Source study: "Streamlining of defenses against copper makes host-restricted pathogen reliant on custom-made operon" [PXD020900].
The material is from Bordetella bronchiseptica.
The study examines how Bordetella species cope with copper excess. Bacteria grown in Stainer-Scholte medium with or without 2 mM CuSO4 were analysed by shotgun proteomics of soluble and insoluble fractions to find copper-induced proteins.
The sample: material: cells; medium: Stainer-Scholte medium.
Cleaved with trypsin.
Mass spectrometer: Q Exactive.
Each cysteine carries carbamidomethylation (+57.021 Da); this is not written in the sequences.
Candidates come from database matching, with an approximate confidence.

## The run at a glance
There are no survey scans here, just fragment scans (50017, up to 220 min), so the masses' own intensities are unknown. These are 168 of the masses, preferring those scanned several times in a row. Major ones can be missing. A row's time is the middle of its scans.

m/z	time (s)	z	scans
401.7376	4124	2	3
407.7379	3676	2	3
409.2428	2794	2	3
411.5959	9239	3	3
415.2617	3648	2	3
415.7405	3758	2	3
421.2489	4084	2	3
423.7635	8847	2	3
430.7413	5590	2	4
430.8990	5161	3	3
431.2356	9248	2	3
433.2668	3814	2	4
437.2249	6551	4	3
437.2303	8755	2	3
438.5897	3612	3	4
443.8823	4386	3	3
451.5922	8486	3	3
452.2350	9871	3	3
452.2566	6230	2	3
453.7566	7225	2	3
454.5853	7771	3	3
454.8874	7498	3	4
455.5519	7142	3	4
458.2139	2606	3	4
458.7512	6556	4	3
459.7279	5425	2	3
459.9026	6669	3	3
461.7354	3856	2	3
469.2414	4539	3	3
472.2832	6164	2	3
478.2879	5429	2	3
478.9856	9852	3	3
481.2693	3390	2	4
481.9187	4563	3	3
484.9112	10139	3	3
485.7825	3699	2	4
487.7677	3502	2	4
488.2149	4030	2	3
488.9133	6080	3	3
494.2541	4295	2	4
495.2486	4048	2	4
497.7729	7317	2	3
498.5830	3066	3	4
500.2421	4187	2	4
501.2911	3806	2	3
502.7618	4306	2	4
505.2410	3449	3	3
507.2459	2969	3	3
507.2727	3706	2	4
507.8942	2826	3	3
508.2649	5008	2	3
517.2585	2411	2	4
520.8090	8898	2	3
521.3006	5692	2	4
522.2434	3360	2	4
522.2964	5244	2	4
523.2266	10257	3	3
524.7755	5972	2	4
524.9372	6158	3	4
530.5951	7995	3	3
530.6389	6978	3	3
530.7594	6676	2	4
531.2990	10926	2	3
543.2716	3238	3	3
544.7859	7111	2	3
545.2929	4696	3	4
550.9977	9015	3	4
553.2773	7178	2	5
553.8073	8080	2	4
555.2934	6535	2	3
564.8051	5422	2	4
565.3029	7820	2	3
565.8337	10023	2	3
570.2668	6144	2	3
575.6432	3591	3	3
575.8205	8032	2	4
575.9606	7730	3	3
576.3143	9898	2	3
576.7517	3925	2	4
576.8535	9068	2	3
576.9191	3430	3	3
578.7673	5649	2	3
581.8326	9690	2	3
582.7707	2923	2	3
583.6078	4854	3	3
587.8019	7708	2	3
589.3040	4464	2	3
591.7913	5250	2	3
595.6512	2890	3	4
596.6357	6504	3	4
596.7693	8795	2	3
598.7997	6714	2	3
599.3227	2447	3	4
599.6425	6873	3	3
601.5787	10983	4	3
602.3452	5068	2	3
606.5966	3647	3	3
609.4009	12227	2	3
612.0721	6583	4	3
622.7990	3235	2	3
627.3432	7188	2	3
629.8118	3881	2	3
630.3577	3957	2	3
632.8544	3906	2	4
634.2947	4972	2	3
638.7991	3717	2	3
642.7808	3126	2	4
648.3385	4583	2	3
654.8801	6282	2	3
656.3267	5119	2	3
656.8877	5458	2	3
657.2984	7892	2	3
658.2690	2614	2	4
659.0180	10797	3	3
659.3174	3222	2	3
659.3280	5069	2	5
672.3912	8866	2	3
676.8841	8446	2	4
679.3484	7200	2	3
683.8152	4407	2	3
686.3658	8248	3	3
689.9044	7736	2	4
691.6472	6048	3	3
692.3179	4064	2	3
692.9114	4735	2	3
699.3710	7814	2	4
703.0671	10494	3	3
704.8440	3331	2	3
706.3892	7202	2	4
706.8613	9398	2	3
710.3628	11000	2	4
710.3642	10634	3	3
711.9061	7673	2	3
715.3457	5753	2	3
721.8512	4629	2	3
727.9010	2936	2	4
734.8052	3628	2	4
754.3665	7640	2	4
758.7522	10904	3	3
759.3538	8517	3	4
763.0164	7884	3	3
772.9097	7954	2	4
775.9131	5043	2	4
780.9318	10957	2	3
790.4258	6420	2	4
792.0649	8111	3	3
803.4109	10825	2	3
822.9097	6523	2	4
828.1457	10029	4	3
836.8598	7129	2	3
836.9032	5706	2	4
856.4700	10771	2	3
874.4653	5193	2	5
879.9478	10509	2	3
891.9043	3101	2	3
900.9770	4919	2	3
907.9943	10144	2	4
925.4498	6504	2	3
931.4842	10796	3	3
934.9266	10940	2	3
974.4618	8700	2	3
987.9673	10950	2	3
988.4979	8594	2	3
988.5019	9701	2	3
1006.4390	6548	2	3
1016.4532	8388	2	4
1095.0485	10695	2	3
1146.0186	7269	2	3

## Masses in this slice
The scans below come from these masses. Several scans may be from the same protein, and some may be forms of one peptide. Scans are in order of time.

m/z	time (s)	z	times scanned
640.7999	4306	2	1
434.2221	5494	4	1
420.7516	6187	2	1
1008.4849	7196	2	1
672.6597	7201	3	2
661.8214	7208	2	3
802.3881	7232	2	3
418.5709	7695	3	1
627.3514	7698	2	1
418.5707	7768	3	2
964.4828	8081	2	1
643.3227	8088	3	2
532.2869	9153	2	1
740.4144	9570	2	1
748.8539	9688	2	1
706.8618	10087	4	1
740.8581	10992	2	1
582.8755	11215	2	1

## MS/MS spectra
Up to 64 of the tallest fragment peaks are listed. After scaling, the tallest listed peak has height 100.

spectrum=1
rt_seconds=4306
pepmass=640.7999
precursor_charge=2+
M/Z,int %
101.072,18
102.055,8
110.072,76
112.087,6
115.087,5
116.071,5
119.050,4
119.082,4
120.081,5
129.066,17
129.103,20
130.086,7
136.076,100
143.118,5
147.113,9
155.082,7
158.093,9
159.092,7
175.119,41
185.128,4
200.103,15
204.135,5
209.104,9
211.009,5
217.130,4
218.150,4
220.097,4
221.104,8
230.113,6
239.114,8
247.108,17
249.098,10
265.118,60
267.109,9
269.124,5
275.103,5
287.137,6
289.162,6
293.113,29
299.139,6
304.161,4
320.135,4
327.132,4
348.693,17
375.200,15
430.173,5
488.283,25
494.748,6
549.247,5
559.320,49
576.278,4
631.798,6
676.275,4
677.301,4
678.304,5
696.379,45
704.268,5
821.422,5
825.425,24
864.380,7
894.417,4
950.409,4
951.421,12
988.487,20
Peak identities:
102.055 a1+
110.072 imm(H)
112.087 imm(R-NH3)
136.076 imm(Y)
158.093 y1-NH3+
175.119 y1+
185.128 int. AL
209.104 int. HA
239.114 int. EH-CO
249.098 int. EH-H2O
265.118 a2+
267.109 int. EH
275.103 b2-H2O+
287.137 y2-NH3+
293.113 b2+
299.139 int. YY-CO
304.161 y2+
327.132 int. YY
348.693 y6++
375.200 y3+
430.173 int. YEH
488.283 y4+
494.748 y8++
559.320 y5+
576.278 y9++
631.798 precursor-H2O++
696.379 y6+
704.268 b5-H2O+
825.425 y7+
988.487 y8+
Sequence: EYYEHALAER (high, 99%)
Protein: Cell division protein ZapE (BB3666, A0A0H3LSA8)

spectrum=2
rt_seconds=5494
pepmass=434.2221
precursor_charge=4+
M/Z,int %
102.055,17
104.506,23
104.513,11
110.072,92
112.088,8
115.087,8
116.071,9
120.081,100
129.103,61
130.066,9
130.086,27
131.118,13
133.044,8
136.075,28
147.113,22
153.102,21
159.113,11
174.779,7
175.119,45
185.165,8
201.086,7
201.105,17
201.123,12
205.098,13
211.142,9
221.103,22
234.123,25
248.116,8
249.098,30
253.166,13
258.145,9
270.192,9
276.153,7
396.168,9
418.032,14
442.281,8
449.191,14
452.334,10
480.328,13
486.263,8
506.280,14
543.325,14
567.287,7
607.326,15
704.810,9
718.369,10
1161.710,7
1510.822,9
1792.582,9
Peak identities: none made
Sequence: unknown

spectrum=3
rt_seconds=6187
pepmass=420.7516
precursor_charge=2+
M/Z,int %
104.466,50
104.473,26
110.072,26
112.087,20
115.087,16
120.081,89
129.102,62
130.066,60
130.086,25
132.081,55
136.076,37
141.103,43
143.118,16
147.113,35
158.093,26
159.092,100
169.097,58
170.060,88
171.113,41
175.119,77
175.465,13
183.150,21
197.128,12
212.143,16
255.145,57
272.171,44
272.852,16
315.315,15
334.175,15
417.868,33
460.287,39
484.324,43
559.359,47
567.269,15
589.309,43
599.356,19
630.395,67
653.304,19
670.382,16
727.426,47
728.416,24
Peak identities:
112.087 imm(R-NH3)
143.118 a2+
158.093 y1-NH3+
171.113 b2+
175.119 y1+
255.145 y2-NH3+
272.171 y2+
484.324 y4+
599.356 y5+
670.382 y6+
Sequence: LGADVLPR (high, 99%)
Protein: MmgE/PrpD family protein (L490_1116, A0ABR4RAU7)

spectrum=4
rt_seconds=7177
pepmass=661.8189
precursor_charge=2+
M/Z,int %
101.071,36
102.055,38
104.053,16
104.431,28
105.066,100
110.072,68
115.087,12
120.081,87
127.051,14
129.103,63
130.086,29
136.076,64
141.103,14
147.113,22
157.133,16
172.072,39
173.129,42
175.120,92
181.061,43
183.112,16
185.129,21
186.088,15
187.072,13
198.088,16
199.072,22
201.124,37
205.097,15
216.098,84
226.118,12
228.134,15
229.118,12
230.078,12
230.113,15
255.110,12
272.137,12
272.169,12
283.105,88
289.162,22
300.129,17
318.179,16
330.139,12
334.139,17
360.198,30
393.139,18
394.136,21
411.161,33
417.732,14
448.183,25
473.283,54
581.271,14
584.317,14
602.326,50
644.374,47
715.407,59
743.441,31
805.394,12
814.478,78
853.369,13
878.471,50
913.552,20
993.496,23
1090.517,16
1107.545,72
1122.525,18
Peak identities:
101.071 imm(Q)
102.055 imm(E)
136.076 imm(Y)
175.120 y1+
198.088 b2-H2O+
199.072 b2-NH3+
216.098 b2+
272.137 y2-NH3+
289.162 y2+
330.139 b3+
360.198 y3+
393.139 int. NDY
473.283 y4+
584.317 y5-H2O+
602.326 y5+
715.407 y6+
878.471 y7+
993.496 y8+
1090.517 y9-NH3+
1107.545 y9+
Sequence: SQNDYLELANR (high, 99%)
Protein: Cell division protein ZapE (BB3666, A0A0H3LSA8)

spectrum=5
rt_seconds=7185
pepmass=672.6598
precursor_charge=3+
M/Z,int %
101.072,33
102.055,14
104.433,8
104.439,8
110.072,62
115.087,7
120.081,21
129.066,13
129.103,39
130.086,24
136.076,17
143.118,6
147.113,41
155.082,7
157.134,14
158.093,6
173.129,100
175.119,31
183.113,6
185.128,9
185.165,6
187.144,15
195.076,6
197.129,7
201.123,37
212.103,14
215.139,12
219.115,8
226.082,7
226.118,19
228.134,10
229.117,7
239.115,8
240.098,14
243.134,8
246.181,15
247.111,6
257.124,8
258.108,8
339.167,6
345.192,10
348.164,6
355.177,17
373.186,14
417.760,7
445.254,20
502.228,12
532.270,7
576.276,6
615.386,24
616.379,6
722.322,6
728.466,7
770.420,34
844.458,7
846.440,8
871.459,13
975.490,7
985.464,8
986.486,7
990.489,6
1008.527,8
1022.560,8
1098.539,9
Peak identities:
101.072 imm(Q)
102.055 imm(E)
110.072 imm(H)
136.076 imm(Y)
158.093 y1-NH3+
173.129 a2+
175.119 y1+
183.113 b2-H2O+
201.123 b2+
445.254 y4+
770.420 y7+
871.459 y8+
1008.527 y9+
Sequence: SLEQVQCYHTPLDAQAR (fairly high, 90%)
Protein: Cell division protein ZapE (BB3666, A0A0H3LSA8)

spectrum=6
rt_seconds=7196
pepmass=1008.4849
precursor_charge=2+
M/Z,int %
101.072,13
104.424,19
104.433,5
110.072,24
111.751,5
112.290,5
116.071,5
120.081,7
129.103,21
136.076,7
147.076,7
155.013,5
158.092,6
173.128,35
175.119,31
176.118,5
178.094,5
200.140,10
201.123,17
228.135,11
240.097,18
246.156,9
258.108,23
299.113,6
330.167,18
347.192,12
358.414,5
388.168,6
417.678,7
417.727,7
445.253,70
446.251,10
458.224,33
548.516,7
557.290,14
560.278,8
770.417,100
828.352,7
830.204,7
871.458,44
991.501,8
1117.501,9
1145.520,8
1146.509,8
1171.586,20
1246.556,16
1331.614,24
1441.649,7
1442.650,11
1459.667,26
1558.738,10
Same neutral mass as scan 5, at another charge and at about the same time. Shared peaks include scan 5's b2+, y1+, y4+, y7+ and y8+.
Peak identities:
101.072 imm(Q)
110.072 imm(H)
136.076 imm(Y)
158.092 y1-NH3+
173.128 a2+
175.119 y1+
200.140 int. QV-CO
201.123 b2+
228.135 int. QV
240.097 int. EQ-H2O
246.156 y2+
258.108 int. EQ
330.167 b3+
388.168 int. VQC
445.253 y4+
458.224 b4+
557.290 b5+
560.278 y5+
770.417 y7+
828.352 b7-NH3+
871.458 y8+
991.501 y9-NH3+
1117.501 a9+
1145.520 b9+
1171.586 y10+
1246.556 b10+
1331.614 y11+
1441.649 y12-H2O+
1442.650 y12-NH3+
1459.667 y12+
1558.738 y13+
Sequence: SLEQVQCYHTPLDAQAR (high, 99%)
Protein: Cell division protein ZapE (BB3666, A0A0H3LSA8)

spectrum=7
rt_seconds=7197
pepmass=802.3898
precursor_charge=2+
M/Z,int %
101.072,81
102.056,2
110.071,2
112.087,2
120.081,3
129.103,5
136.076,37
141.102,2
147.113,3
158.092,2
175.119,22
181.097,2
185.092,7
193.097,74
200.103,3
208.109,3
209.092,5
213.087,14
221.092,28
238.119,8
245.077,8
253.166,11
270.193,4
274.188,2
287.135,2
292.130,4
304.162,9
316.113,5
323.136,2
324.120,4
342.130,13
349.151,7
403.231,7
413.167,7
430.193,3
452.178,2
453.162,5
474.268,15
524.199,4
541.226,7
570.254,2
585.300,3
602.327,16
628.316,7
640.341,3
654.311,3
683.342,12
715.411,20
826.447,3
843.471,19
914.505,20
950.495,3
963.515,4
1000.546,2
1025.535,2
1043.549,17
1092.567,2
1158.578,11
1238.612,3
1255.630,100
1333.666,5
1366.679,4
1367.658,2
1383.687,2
Peak identities:
101.072 imm(Q)
102.056 imm(E)
112.087 imm(R-NH3)
136.076 imm(Y)
158.092 y1-NH3+
175.119 y1+
185.092 int. PD-CO
193.097 a2+
200.103 int. AQ
213.087 int. PD
221.092 b2+
245.077 int. DE
287.135 y2-NH3+
292.130 int. YQ
304.162 y2+
316.113 int. DEA
324.120 int. PDE-H2O
342.130 int. PDE
349.151 b3+
403.231 y3+
413.167 int. PDEA
474.268 y4+
541.226 int. PDEAQ
585.300 y5-NH3+
602.327 y5+
628.316 y11++
654.311 int. PDEAQL
683.342 y12-H2O++
715.411 y6+
826.447 y7-NH3+
843.471 y7+
914.505 y8+
1025.535 y9-H2O+
1043.549 y9+
1158.578 y10+
1238.612 y11-NH3+
1255.630 y11+
1383.687 y12+
Sequence: GYQPDEAQLQAVER (high, 99%)
Protein: Cell division protein ZapE (BB3666, A0A0H3LSA8)

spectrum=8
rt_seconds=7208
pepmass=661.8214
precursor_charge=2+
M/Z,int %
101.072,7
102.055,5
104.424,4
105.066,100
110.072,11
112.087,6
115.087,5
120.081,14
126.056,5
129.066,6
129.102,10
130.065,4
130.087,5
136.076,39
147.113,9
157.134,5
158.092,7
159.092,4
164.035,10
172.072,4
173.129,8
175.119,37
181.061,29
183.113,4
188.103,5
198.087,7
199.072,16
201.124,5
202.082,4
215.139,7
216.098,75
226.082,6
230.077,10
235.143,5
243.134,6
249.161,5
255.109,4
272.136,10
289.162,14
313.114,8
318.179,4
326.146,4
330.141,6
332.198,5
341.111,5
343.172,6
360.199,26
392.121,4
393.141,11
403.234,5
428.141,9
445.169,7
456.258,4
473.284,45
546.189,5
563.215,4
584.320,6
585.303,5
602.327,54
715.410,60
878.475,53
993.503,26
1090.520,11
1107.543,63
The same precursor as scan 4. Recurring here: scan 4's y2+, y3+, y4+, y5+, y6+, y7+, y8+ and y9+.
Peak identities:
101.072 imm(Q)
102.055 imm(E)
112.087 imm(R-NH3)
136.076 imm(Y)
158.092 y1-NH3+
175.119 y1+
188.103 a2+
198.087 b2-H2O+
199.072 b2-NH3+
202.082 int. ND-CO
215.139 int. LE-CO
216.098 b2+
230.077 int. ND
243.134 int. LE
272.136 y2-NH3+
289.162 y2+
313.114 b3-NH3+
330.141 b3+
343.172 y3-NH3+
360.199 y3+
393.141 int. NDY
428.141 b4-NH3+
445.169 b4+
456.258 y4-NH3+
473.284 y4+
584.320 y5-H2O+
585.303 y5-NH3+
602.327 y5+
715.410 y6+
878.475 y7+
993.503 y8+
1090.520 y9-NH3+
1107.543 y9+
Sequence: SQNDYLELANR (high, 99%)
Protein: Cell division protein ZapE (BB3666, A0A0H3LSA8)

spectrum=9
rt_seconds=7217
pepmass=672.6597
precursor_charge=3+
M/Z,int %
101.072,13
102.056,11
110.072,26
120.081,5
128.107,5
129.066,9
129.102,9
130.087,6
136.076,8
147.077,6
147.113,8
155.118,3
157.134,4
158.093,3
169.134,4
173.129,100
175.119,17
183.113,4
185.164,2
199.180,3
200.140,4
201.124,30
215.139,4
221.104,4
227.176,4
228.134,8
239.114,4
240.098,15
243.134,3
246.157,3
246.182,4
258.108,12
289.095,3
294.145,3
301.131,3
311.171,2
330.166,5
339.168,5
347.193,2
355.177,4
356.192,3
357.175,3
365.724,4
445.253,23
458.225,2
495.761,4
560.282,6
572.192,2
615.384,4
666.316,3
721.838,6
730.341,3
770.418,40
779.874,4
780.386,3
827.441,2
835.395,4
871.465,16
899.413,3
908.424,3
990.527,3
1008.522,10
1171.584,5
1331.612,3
The same precursor as scan 5. The peaks in common include that scan's b2+, y1+, y4+, y7+, y8+ and y9+.
Peak identities:
101.072 imm(Q)
102.056 imm(E)
110.072 imm(H)
136.076 imm(Y)
158.093 y1-NH3+
173.129 a2+
175.119 y1+
183.113 b2-H2O+
200.140 int. QV-CO
201.124 b2+
215.139 int. LE-CO
221.104 int. HT-H2O
228.134 int. QV
239.114 int. HT
240.098 int. EQ-H2O
243.134 int. LE
246.157 y2+
258.108 int. EQ
289.095 int. QC
301.131 int. YH
330.166 b3+
339.168 int. EQV-H2O
356.192 int. QVQ
357.175 int. EQV
445.253 y4+
458.225 b4+
495.761 y9-H2O++
560.282 y5+
666.316 y11++
730.341 y12++
770.418 y7+
779.874 y13++
835.395 y14-NH3++
871.465 y8+
899.413 y15-H2O++
908.424 y15++
1008.522 y9+
1171.584 y10+
1331.612 y11+
Sequence: SLEQVQCYHTPLDAQAR (high, 99%)
Protein: Cell division protein ZapE (BB3666, A0A0H3LSA8)

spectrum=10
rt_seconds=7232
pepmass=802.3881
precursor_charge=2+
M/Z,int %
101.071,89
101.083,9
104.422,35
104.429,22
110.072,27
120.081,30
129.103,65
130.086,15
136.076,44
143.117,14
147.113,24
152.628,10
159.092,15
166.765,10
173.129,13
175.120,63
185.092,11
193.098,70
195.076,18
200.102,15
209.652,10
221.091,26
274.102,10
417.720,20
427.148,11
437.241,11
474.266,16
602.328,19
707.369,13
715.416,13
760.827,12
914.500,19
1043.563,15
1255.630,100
The same precursor as scan 7. The peaks in common include that scan's b2+, y1+, y4+, y5+, y6+, y8+, y9+ and y11+.
Peak identities:
101.071 imm(Q)
136.076 imm(Y)
175.120 y1+
193.098 a2+
200.102 int. AQ
221.091 b2+
474.266 y4+
602.328 y5+
715.416 y6+
914.500 y8+
1043.563 y9+
1255.630 y11+
Sequence: GYQPDEAQLQAVER (high, 99%)
Protein: Cell division protein ZapE (BB3666, A0A0H3LSA8)

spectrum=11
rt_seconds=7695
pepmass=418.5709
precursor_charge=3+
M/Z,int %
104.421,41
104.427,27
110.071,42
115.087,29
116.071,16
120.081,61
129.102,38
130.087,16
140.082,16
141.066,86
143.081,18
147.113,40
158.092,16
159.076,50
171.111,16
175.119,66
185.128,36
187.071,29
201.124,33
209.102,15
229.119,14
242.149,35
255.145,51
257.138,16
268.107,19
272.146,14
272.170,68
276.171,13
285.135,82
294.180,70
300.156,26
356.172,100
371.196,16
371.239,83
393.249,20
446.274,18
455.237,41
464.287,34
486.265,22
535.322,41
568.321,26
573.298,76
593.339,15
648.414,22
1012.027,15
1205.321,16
Peak identities:
110.071 imm(H)
120.081 imm(F)
158.092 y1-NH3+
171.111 int. AV
175.119 y1+
201.124 int. LS
209.102 int. HA
255.145 y2-NH3+
257.138 a2+
272.170 y2+
285.135 b2+
356.172 b3+
371.239 y3+
455.237 b4+
486.265 y4+
568.321 b5+
573.298 y5+
Sequence: FHAVILSDVPR (high, 99%)
Protein: Cell division protein ZapE (BB3666, A0A0H3LSA8)
Likely co-fragmented peptide: ADLAAVFK, charge 2, m/z 417.74; its peaks: y1+ 147.113, b2+ 187.071, y2+ 294.180, b3+ 300.156, y3+ 393.249, y4+ 464.287, y5+ 535.322

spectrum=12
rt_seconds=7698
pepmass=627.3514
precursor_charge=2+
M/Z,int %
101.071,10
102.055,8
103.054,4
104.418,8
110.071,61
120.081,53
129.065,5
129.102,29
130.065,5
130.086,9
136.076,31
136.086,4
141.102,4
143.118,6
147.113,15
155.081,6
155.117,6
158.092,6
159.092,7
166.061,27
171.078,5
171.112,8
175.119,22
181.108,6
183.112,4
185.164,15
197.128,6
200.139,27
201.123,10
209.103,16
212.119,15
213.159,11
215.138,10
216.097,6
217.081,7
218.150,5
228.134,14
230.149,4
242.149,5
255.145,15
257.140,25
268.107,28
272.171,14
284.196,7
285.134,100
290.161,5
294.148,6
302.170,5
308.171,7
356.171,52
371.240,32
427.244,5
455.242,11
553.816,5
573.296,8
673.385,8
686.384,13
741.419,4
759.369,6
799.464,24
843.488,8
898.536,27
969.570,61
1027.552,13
The same neutral mass as scan 11, at another charge and at about the same time. Shared peaks include that scan's b2+, b3+, b4+, y1+, y2+, y3+ and y5+.
Peak identities:
110.071 imm(H)
120.081 imm(F)
143.118 int. AV-CO
158.092 y1-NH3+
171.112 int. AV
175.119 y1+
181.108 int. HA-CO
183.112 int. LS-H2O
185.164 int. VI-CO
197.128 int. VP
201.123 int. LS
209.103 int. HA
213.159 int. VI
255.145 y2-NH3+
257.140 a2+
272.171 y2+
284.196 int. AVI
285.134 b2+
308.171 int. HAV
356.171 b3+
371.240 y3+
427.244 a4+
455.242 b4+
553.816 y10++
573.296 y5+
686.384 y6+
799.464 y7+
898.536 y8+
969.570 y9+
Sequence: FHAVILSDVPR (high, 99%)
Protein: Cell division protein ZapE (BB3666, A0A0H3LSA8)

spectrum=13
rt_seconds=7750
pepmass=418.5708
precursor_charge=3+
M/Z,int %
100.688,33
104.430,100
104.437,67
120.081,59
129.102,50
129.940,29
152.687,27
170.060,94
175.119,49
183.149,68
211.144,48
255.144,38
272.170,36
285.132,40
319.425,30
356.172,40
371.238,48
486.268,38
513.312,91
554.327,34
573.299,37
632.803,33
The same precursor as scan 11. The peaks in common include scan 11's b2+, b3+, y1+, y2+, y3+, y4+ and y5+.
Peak identities:
120.081 imm(F)
175.119 y1+
255.144 y2-NH3+
272.170 y2+
285.132 b2+
356.172 b3+
371.238 y3+
486.268 y4+
573.299 y5+
Sequence: FHAVILSDVPR (high, 99%)
Protein: Cell division protein ZapE (BB3666, A0A0H3LSA8)

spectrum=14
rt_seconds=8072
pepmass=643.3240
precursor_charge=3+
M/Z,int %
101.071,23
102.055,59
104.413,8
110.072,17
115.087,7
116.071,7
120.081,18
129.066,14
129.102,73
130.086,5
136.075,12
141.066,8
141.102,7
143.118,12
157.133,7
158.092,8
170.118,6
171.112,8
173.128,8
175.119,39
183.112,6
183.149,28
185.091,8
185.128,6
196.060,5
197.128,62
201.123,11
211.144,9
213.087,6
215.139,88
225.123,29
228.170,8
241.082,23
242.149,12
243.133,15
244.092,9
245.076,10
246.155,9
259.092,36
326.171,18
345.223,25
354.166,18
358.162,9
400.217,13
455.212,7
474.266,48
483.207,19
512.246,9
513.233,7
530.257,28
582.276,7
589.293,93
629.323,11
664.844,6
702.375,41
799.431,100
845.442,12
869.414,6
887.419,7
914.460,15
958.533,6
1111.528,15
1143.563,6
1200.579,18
Peak identities:
101.071 imm(Q)
102.055 a1+
143.118 int. VA-CO
158.092 y1-NH3+
171.112 int. VA
175.119 y1+
183.149 int. PL-CO
185.091 int. DP-CO
211.144 int. PL
213.087 int. DP
215.139 a2+
225.123 b2-H2O+
228.170 int. VK
241.082 int. EE-H2O
243.133 b2+
244.092 int. QD
245.076 int. DE
246.155 y2+
259.092 int. EE
326.171 int. DPL
345.223 y3+
354.166 b3-H2O+
358.162 int. EEV
400.217 y7++
455.212 int. PLDE
474.266 y4+
483.207 b4-H2O+
582.276 b5-H2O+
589.293 y5+
664.844 y12++
702.375 y6+
799.431 y7+
869.414 b8-NH3+
914.460 y8+
1111.528 b10-H2O+
1143.563 y10+
1200.579 y11+
Sequence: ELEEVKGTQDPLDEVAR (high, 99%)
Protein: Cell division protein ZapE (BB3666, A0A0H3LSA8)

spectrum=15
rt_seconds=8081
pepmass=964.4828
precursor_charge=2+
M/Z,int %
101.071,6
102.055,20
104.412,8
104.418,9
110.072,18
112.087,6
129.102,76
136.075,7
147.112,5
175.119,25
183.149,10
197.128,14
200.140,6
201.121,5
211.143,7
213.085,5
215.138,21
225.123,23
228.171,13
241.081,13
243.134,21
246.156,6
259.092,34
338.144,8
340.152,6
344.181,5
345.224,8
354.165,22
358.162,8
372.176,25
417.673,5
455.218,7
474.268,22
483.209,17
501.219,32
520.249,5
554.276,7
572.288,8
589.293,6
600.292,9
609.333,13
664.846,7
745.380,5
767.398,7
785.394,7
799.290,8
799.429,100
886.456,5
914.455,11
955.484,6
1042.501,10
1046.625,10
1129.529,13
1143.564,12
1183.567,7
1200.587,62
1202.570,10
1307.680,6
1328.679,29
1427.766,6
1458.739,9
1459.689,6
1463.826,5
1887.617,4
Same neutral mass as scan 14, in a different charge state and at about the same time. The peaks in common include scan 14's y3+, y4+, y5+, y7+, y8+, y10+, y11+ and y12++.
Peak identities:
101.071 imm(Q)
102.055 a1+
112.087 imm(R-NH3)
175.119 y1+
183.149 int. PL-CO
211.143 int. PL
213.085 int. DP
215.138 a2+
225.123 b2-H2O+
228.171 int. VK
241.081 int. EE-H2O
243.134 b2+
246.156 y2+
259.092 int. EE
340.152 int. EEV-H2O
344.181 a3+
345.224 y3+
354.165 b3-H2O+
358.162 int. EEV
372.176 b3+
474.268 y4+
483.209 b4-H2O+
501.219 b4+
572.288 y10++
589.293 y5+
600.292 b5+
664.846 y12++
767.398 b7-H2O+
785.394 b7+
799.429 y7+
886.456 b8+
914.455 y8+
955.484 precursor-H2O++
1129.529 b10+
1143.564 y10+
1183.567 y11-NH3+
1200.587 y11+
1328.679 y12+
Sequence: ELEEVKGTQDPLDEVAR (high, 99%)
Protein: Cell division protein ZapE (BB3666, A0A0H3LSA8)

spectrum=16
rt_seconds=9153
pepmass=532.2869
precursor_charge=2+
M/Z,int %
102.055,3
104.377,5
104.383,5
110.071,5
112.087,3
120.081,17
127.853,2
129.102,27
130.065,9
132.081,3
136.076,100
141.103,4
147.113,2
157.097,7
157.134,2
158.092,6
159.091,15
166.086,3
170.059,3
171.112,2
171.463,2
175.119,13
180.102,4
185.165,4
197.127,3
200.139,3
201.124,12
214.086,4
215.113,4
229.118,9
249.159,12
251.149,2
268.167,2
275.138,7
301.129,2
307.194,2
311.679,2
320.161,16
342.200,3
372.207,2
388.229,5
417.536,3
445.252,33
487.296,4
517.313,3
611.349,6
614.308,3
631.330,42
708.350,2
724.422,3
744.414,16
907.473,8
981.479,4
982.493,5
Peak identities:
112.087 imm(R-NH3)
129.102 a2+
136.076 imm(Y)
157.097 b2+
158.092 y1-NH3+
159.091 imm(W)
175.119 y1+
215.113 y2-NH3+
301.129 int. WGG
320.161 b3+
388.229 y4+
445.252 y5+
614.308 y6-NH3+
631.330 y6+
744.414 y7+
907.473 y8+
Sequence: GVYLWGGVGR (high, 99%)
Protein: Cell division protein ZapE (BB3666, A0A0H3LSA8)

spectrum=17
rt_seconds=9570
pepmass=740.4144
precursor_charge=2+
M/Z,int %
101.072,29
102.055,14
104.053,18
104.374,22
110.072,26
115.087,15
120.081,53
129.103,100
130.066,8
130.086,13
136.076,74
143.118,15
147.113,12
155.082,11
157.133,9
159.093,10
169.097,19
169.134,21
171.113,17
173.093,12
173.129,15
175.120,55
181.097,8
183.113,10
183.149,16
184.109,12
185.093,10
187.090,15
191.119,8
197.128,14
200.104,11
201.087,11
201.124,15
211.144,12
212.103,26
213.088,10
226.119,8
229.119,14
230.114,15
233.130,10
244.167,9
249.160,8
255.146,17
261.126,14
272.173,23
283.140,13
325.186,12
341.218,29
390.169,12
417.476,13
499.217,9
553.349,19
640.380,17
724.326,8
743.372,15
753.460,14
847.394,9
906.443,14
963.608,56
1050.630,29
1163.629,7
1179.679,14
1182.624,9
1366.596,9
Peak identities:
101.072 a2+
102.055 imm(E)
175.120 y1+
212.103 b3-H2O+
230.114 b3+
255.146 y2-NH3+
272.173 y2+
283.140 b4-H2O+
499.217 b6-H2O+
553.349 y5+
640.380 y6+
753.460 y7+
963.608 y9+
1050.630 y10+
1179.679 y11+
Sequence: AGTAESPLLSPALPR (high, 99%)
Protein: MmgE/PrpD family protein (L490_1116, A0ABR4RAU7)

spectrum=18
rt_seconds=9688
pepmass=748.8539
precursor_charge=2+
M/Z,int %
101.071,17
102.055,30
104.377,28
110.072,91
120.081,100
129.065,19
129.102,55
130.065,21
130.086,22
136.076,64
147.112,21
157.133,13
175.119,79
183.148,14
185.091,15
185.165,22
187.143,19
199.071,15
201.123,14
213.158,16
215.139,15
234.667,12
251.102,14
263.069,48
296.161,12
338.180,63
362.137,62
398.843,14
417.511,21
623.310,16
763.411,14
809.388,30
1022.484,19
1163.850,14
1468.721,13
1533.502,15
Peak identities:
136.076 imm(Y)
175.119 y1+
199.071 b2-CH4SO+
263.069 b2+
338.180 y2+
362.137 b3+
623.310 y5+
809.388 y7+
1022.484 y9+
Sequence: M[Oxidation]DVLNVDAGIDYR (high, 99%)
Protein: Cell division protein ZapE (BB3666, A0A0H3LSA8)

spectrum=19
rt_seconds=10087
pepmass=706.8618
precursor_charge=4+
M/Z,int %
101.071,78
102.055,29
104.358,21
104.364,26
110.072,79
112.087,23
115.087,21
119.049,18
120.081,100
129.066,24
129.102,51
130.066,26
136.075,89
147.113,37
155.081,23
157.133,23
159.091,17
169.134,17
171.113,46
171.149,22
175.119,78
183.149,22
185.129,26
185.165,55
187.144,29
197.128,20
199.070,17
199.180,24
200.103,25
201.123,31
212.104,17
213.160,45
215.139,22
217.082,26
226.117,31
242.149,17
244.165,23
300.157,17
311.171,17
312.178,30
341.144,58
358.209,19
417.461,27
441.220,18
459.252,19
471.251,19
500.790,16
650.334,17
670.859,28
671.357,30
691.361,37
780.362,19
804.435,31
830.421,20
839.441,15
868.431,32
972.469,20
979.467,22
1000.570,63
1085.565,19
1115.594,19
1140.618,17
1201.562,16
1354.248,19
Peak identities:
101.071 a1+
102.055 imm(E)
110.072 imm(H)
112.087 imm(R-NH3)
120.081 imm(F)
175.119 y1+
200.103 b2+
312.178 y2+
341.144 int. PQD
441.220 y3+
471.251 y12+++
500.790 y8++
650.334 b6+
670.859 y11++
671.357 y11++ isotope
691.361 y5+
780.362 b7-NH3+
868.431 b8+
979.467 b9-NH3+
1000.570 y8+
1115.594 y9+
Sequence: QALEHAFAQLSDTAPQDPVLHIEHR at M+1 (high, 98%)
Protein: Cell division protein ZapE (BB3666, A0A0H3LSA8)

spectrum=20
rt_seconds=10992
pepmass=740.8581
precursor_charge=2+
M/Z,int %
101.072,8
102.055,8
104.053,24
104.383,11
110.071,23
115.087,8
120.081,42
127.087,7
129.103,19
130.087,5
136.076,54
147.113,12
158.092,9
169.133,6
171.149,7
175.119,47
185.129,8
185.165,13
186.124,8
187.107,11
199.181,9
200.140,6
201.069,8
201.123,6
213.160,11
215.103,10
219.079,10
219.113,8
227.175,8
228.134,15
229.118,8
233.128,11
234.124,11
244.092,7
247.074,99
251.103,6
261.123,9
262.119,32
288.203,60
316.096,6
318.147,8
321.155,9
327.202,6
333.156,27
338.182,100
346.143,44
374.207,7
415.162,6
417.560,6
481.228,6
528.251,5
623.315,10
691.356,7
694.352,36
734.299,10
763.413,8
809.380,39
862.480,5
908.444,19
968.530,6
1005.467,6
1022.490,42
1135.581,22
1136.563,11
Against scan 18, this peptide measures about 15.99 Da lighter. The peaks in common include scan 18's y1+, y2+, y5+, y7+ and y9+. Shifted by that mass: scan 18's b2+ to 247.074, b3+ to 346.143.
Peak identities:
104.053 imm(M)
136.076 imm(Y)
158.092 y1-NH3+
175.119 y1+
185.165 int. VL-CO
187.107 int. DV-CO
200.140 int. LN-CO
201.123 int. ID-CO
213.160 int. VL
215.103 int. DV
219.079 a2+
228.134 int. LN
229.118 int. ID
244.092 int. DAG
247.074 b2+
318.147 a3+
321.155 y2-NH3+
327.202 int. VLN
338.182 y2+
346.143 b3+
623.315 y5+
694.352 y6+
809.380 y7+
908.444 y8+
1005.467 y9-NH3+
1022.490 y9+
1135.581 y10+
Sequence: MDVLNVDAGIDYR (high, 99%)
Protein: Cell division protein ZapE (BB3666, A0A0H3LSA8)

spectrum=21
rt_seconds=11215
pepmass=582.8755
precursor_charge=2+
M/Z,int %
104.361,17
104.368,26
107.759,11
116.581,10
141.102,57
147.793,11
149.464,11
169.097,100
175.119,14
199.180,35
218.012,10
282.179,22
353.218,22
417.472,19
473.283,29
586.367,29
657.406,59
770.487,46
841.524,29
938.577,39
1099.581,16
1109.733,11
Peak identities:
141.102 int. PA-CO
169.097 int. PA
175.119 y1+
199.180 a2+
282.179 int. LPA
353.218 int. PAIA
473.283 y4+
586.367 y5+
657.406 y6+
770.487 y7+
841.524 y8+
938.577 y9+
Sequence: ILPAIALIQGR (high, 99%)
Protein: Cell division protein ZapE (BB3666, A0A0H3LSA8)

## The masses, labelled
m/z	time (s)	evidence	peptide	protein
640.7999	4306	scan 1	EYYEHALAER	Cell division protein ZapE (A0A0H3LSA8)
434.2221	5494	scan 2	not assigned	-
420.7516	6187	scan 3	LGADVLPR	MmgE/PrpD family protein (A0ABR4RAU7)
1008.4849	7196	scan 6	SLEQVQCYHTPLDAQAR	Cell division protein ZapE (A0A0H3LSA8)
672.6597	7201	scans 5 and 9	SLEQVQCYHTPLDAQAR	Cell division protein ZapE (A0A0H3LSA8)
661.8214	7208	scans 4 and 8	SQNDYLELANR	Cell division protein ZapE (A0A0H3LSA8)
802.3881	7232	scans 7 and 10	GYQPDEAQLQAVER	Cell division protein ZapE (A0A0H3LSA8)
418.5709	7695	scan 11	FHAVILSDVPR	Cell division protein ZapE (A0A0H3LSA8)
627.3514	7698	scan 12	FHAVILSDVPR	Cell division protein ZapE (A0A0H3LSA8)
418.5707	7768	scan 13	FHAVILSDVPR	Cell division protein ZapE (A0A0H3LSA8)
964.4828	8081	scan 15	ELEEVKGTQDPLDEVAR	Cell division protein ZapE (A0A0H3LSA8)
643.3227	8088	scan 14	ELEEVKGTQDPLDEVAR	Cell division protein ZapE (A0A0H3LSA8)
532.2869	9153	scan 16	GVYLWGGVGR	Cell division protein ZapE (A0A0H3LSA8)
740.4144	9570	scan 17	AGTAESPLLSPALPR	MmgE/PrpD family protein (A0ABR4RAU7)
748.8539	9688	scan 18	M[Oxidation]DVLNVDAGIDYR	Cell division protein ZapE (A0A0H3LSA8)
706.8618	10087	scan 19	QALEHAFAQLSDTAPQDPVLHIEHR at M+1	Cell division protein ZapE (A0A0H3LSA8)
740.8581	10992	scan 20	MDVLNVDAGIDYR	Cell division protein ZapE (A0A0H3LSA8)
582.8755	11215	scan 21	ILPAIALIQGR	Cell division protein ZapE (A0A0H3LSA8)

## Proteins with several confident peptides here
- Scans 1, 4, 5, 6, 7, 8, 9, 10, 11, 12, 13, 14, 15, 16, 18, 19, 20 and 21: 10 peptides of Cell division protein ZapE (BB3666, A0A0H3LSA8). These scans cover residues 24-47, 78-87, 120-136, 196-219, 222-263 and 288-309 of its 382 residues.
- Scans 3 and 17: 2 peptides of MmgE/PrpD family protein (L490_1116, A0ABR4RAU7). These scans cover residues 71-85 and 425-432 of its 461 residues.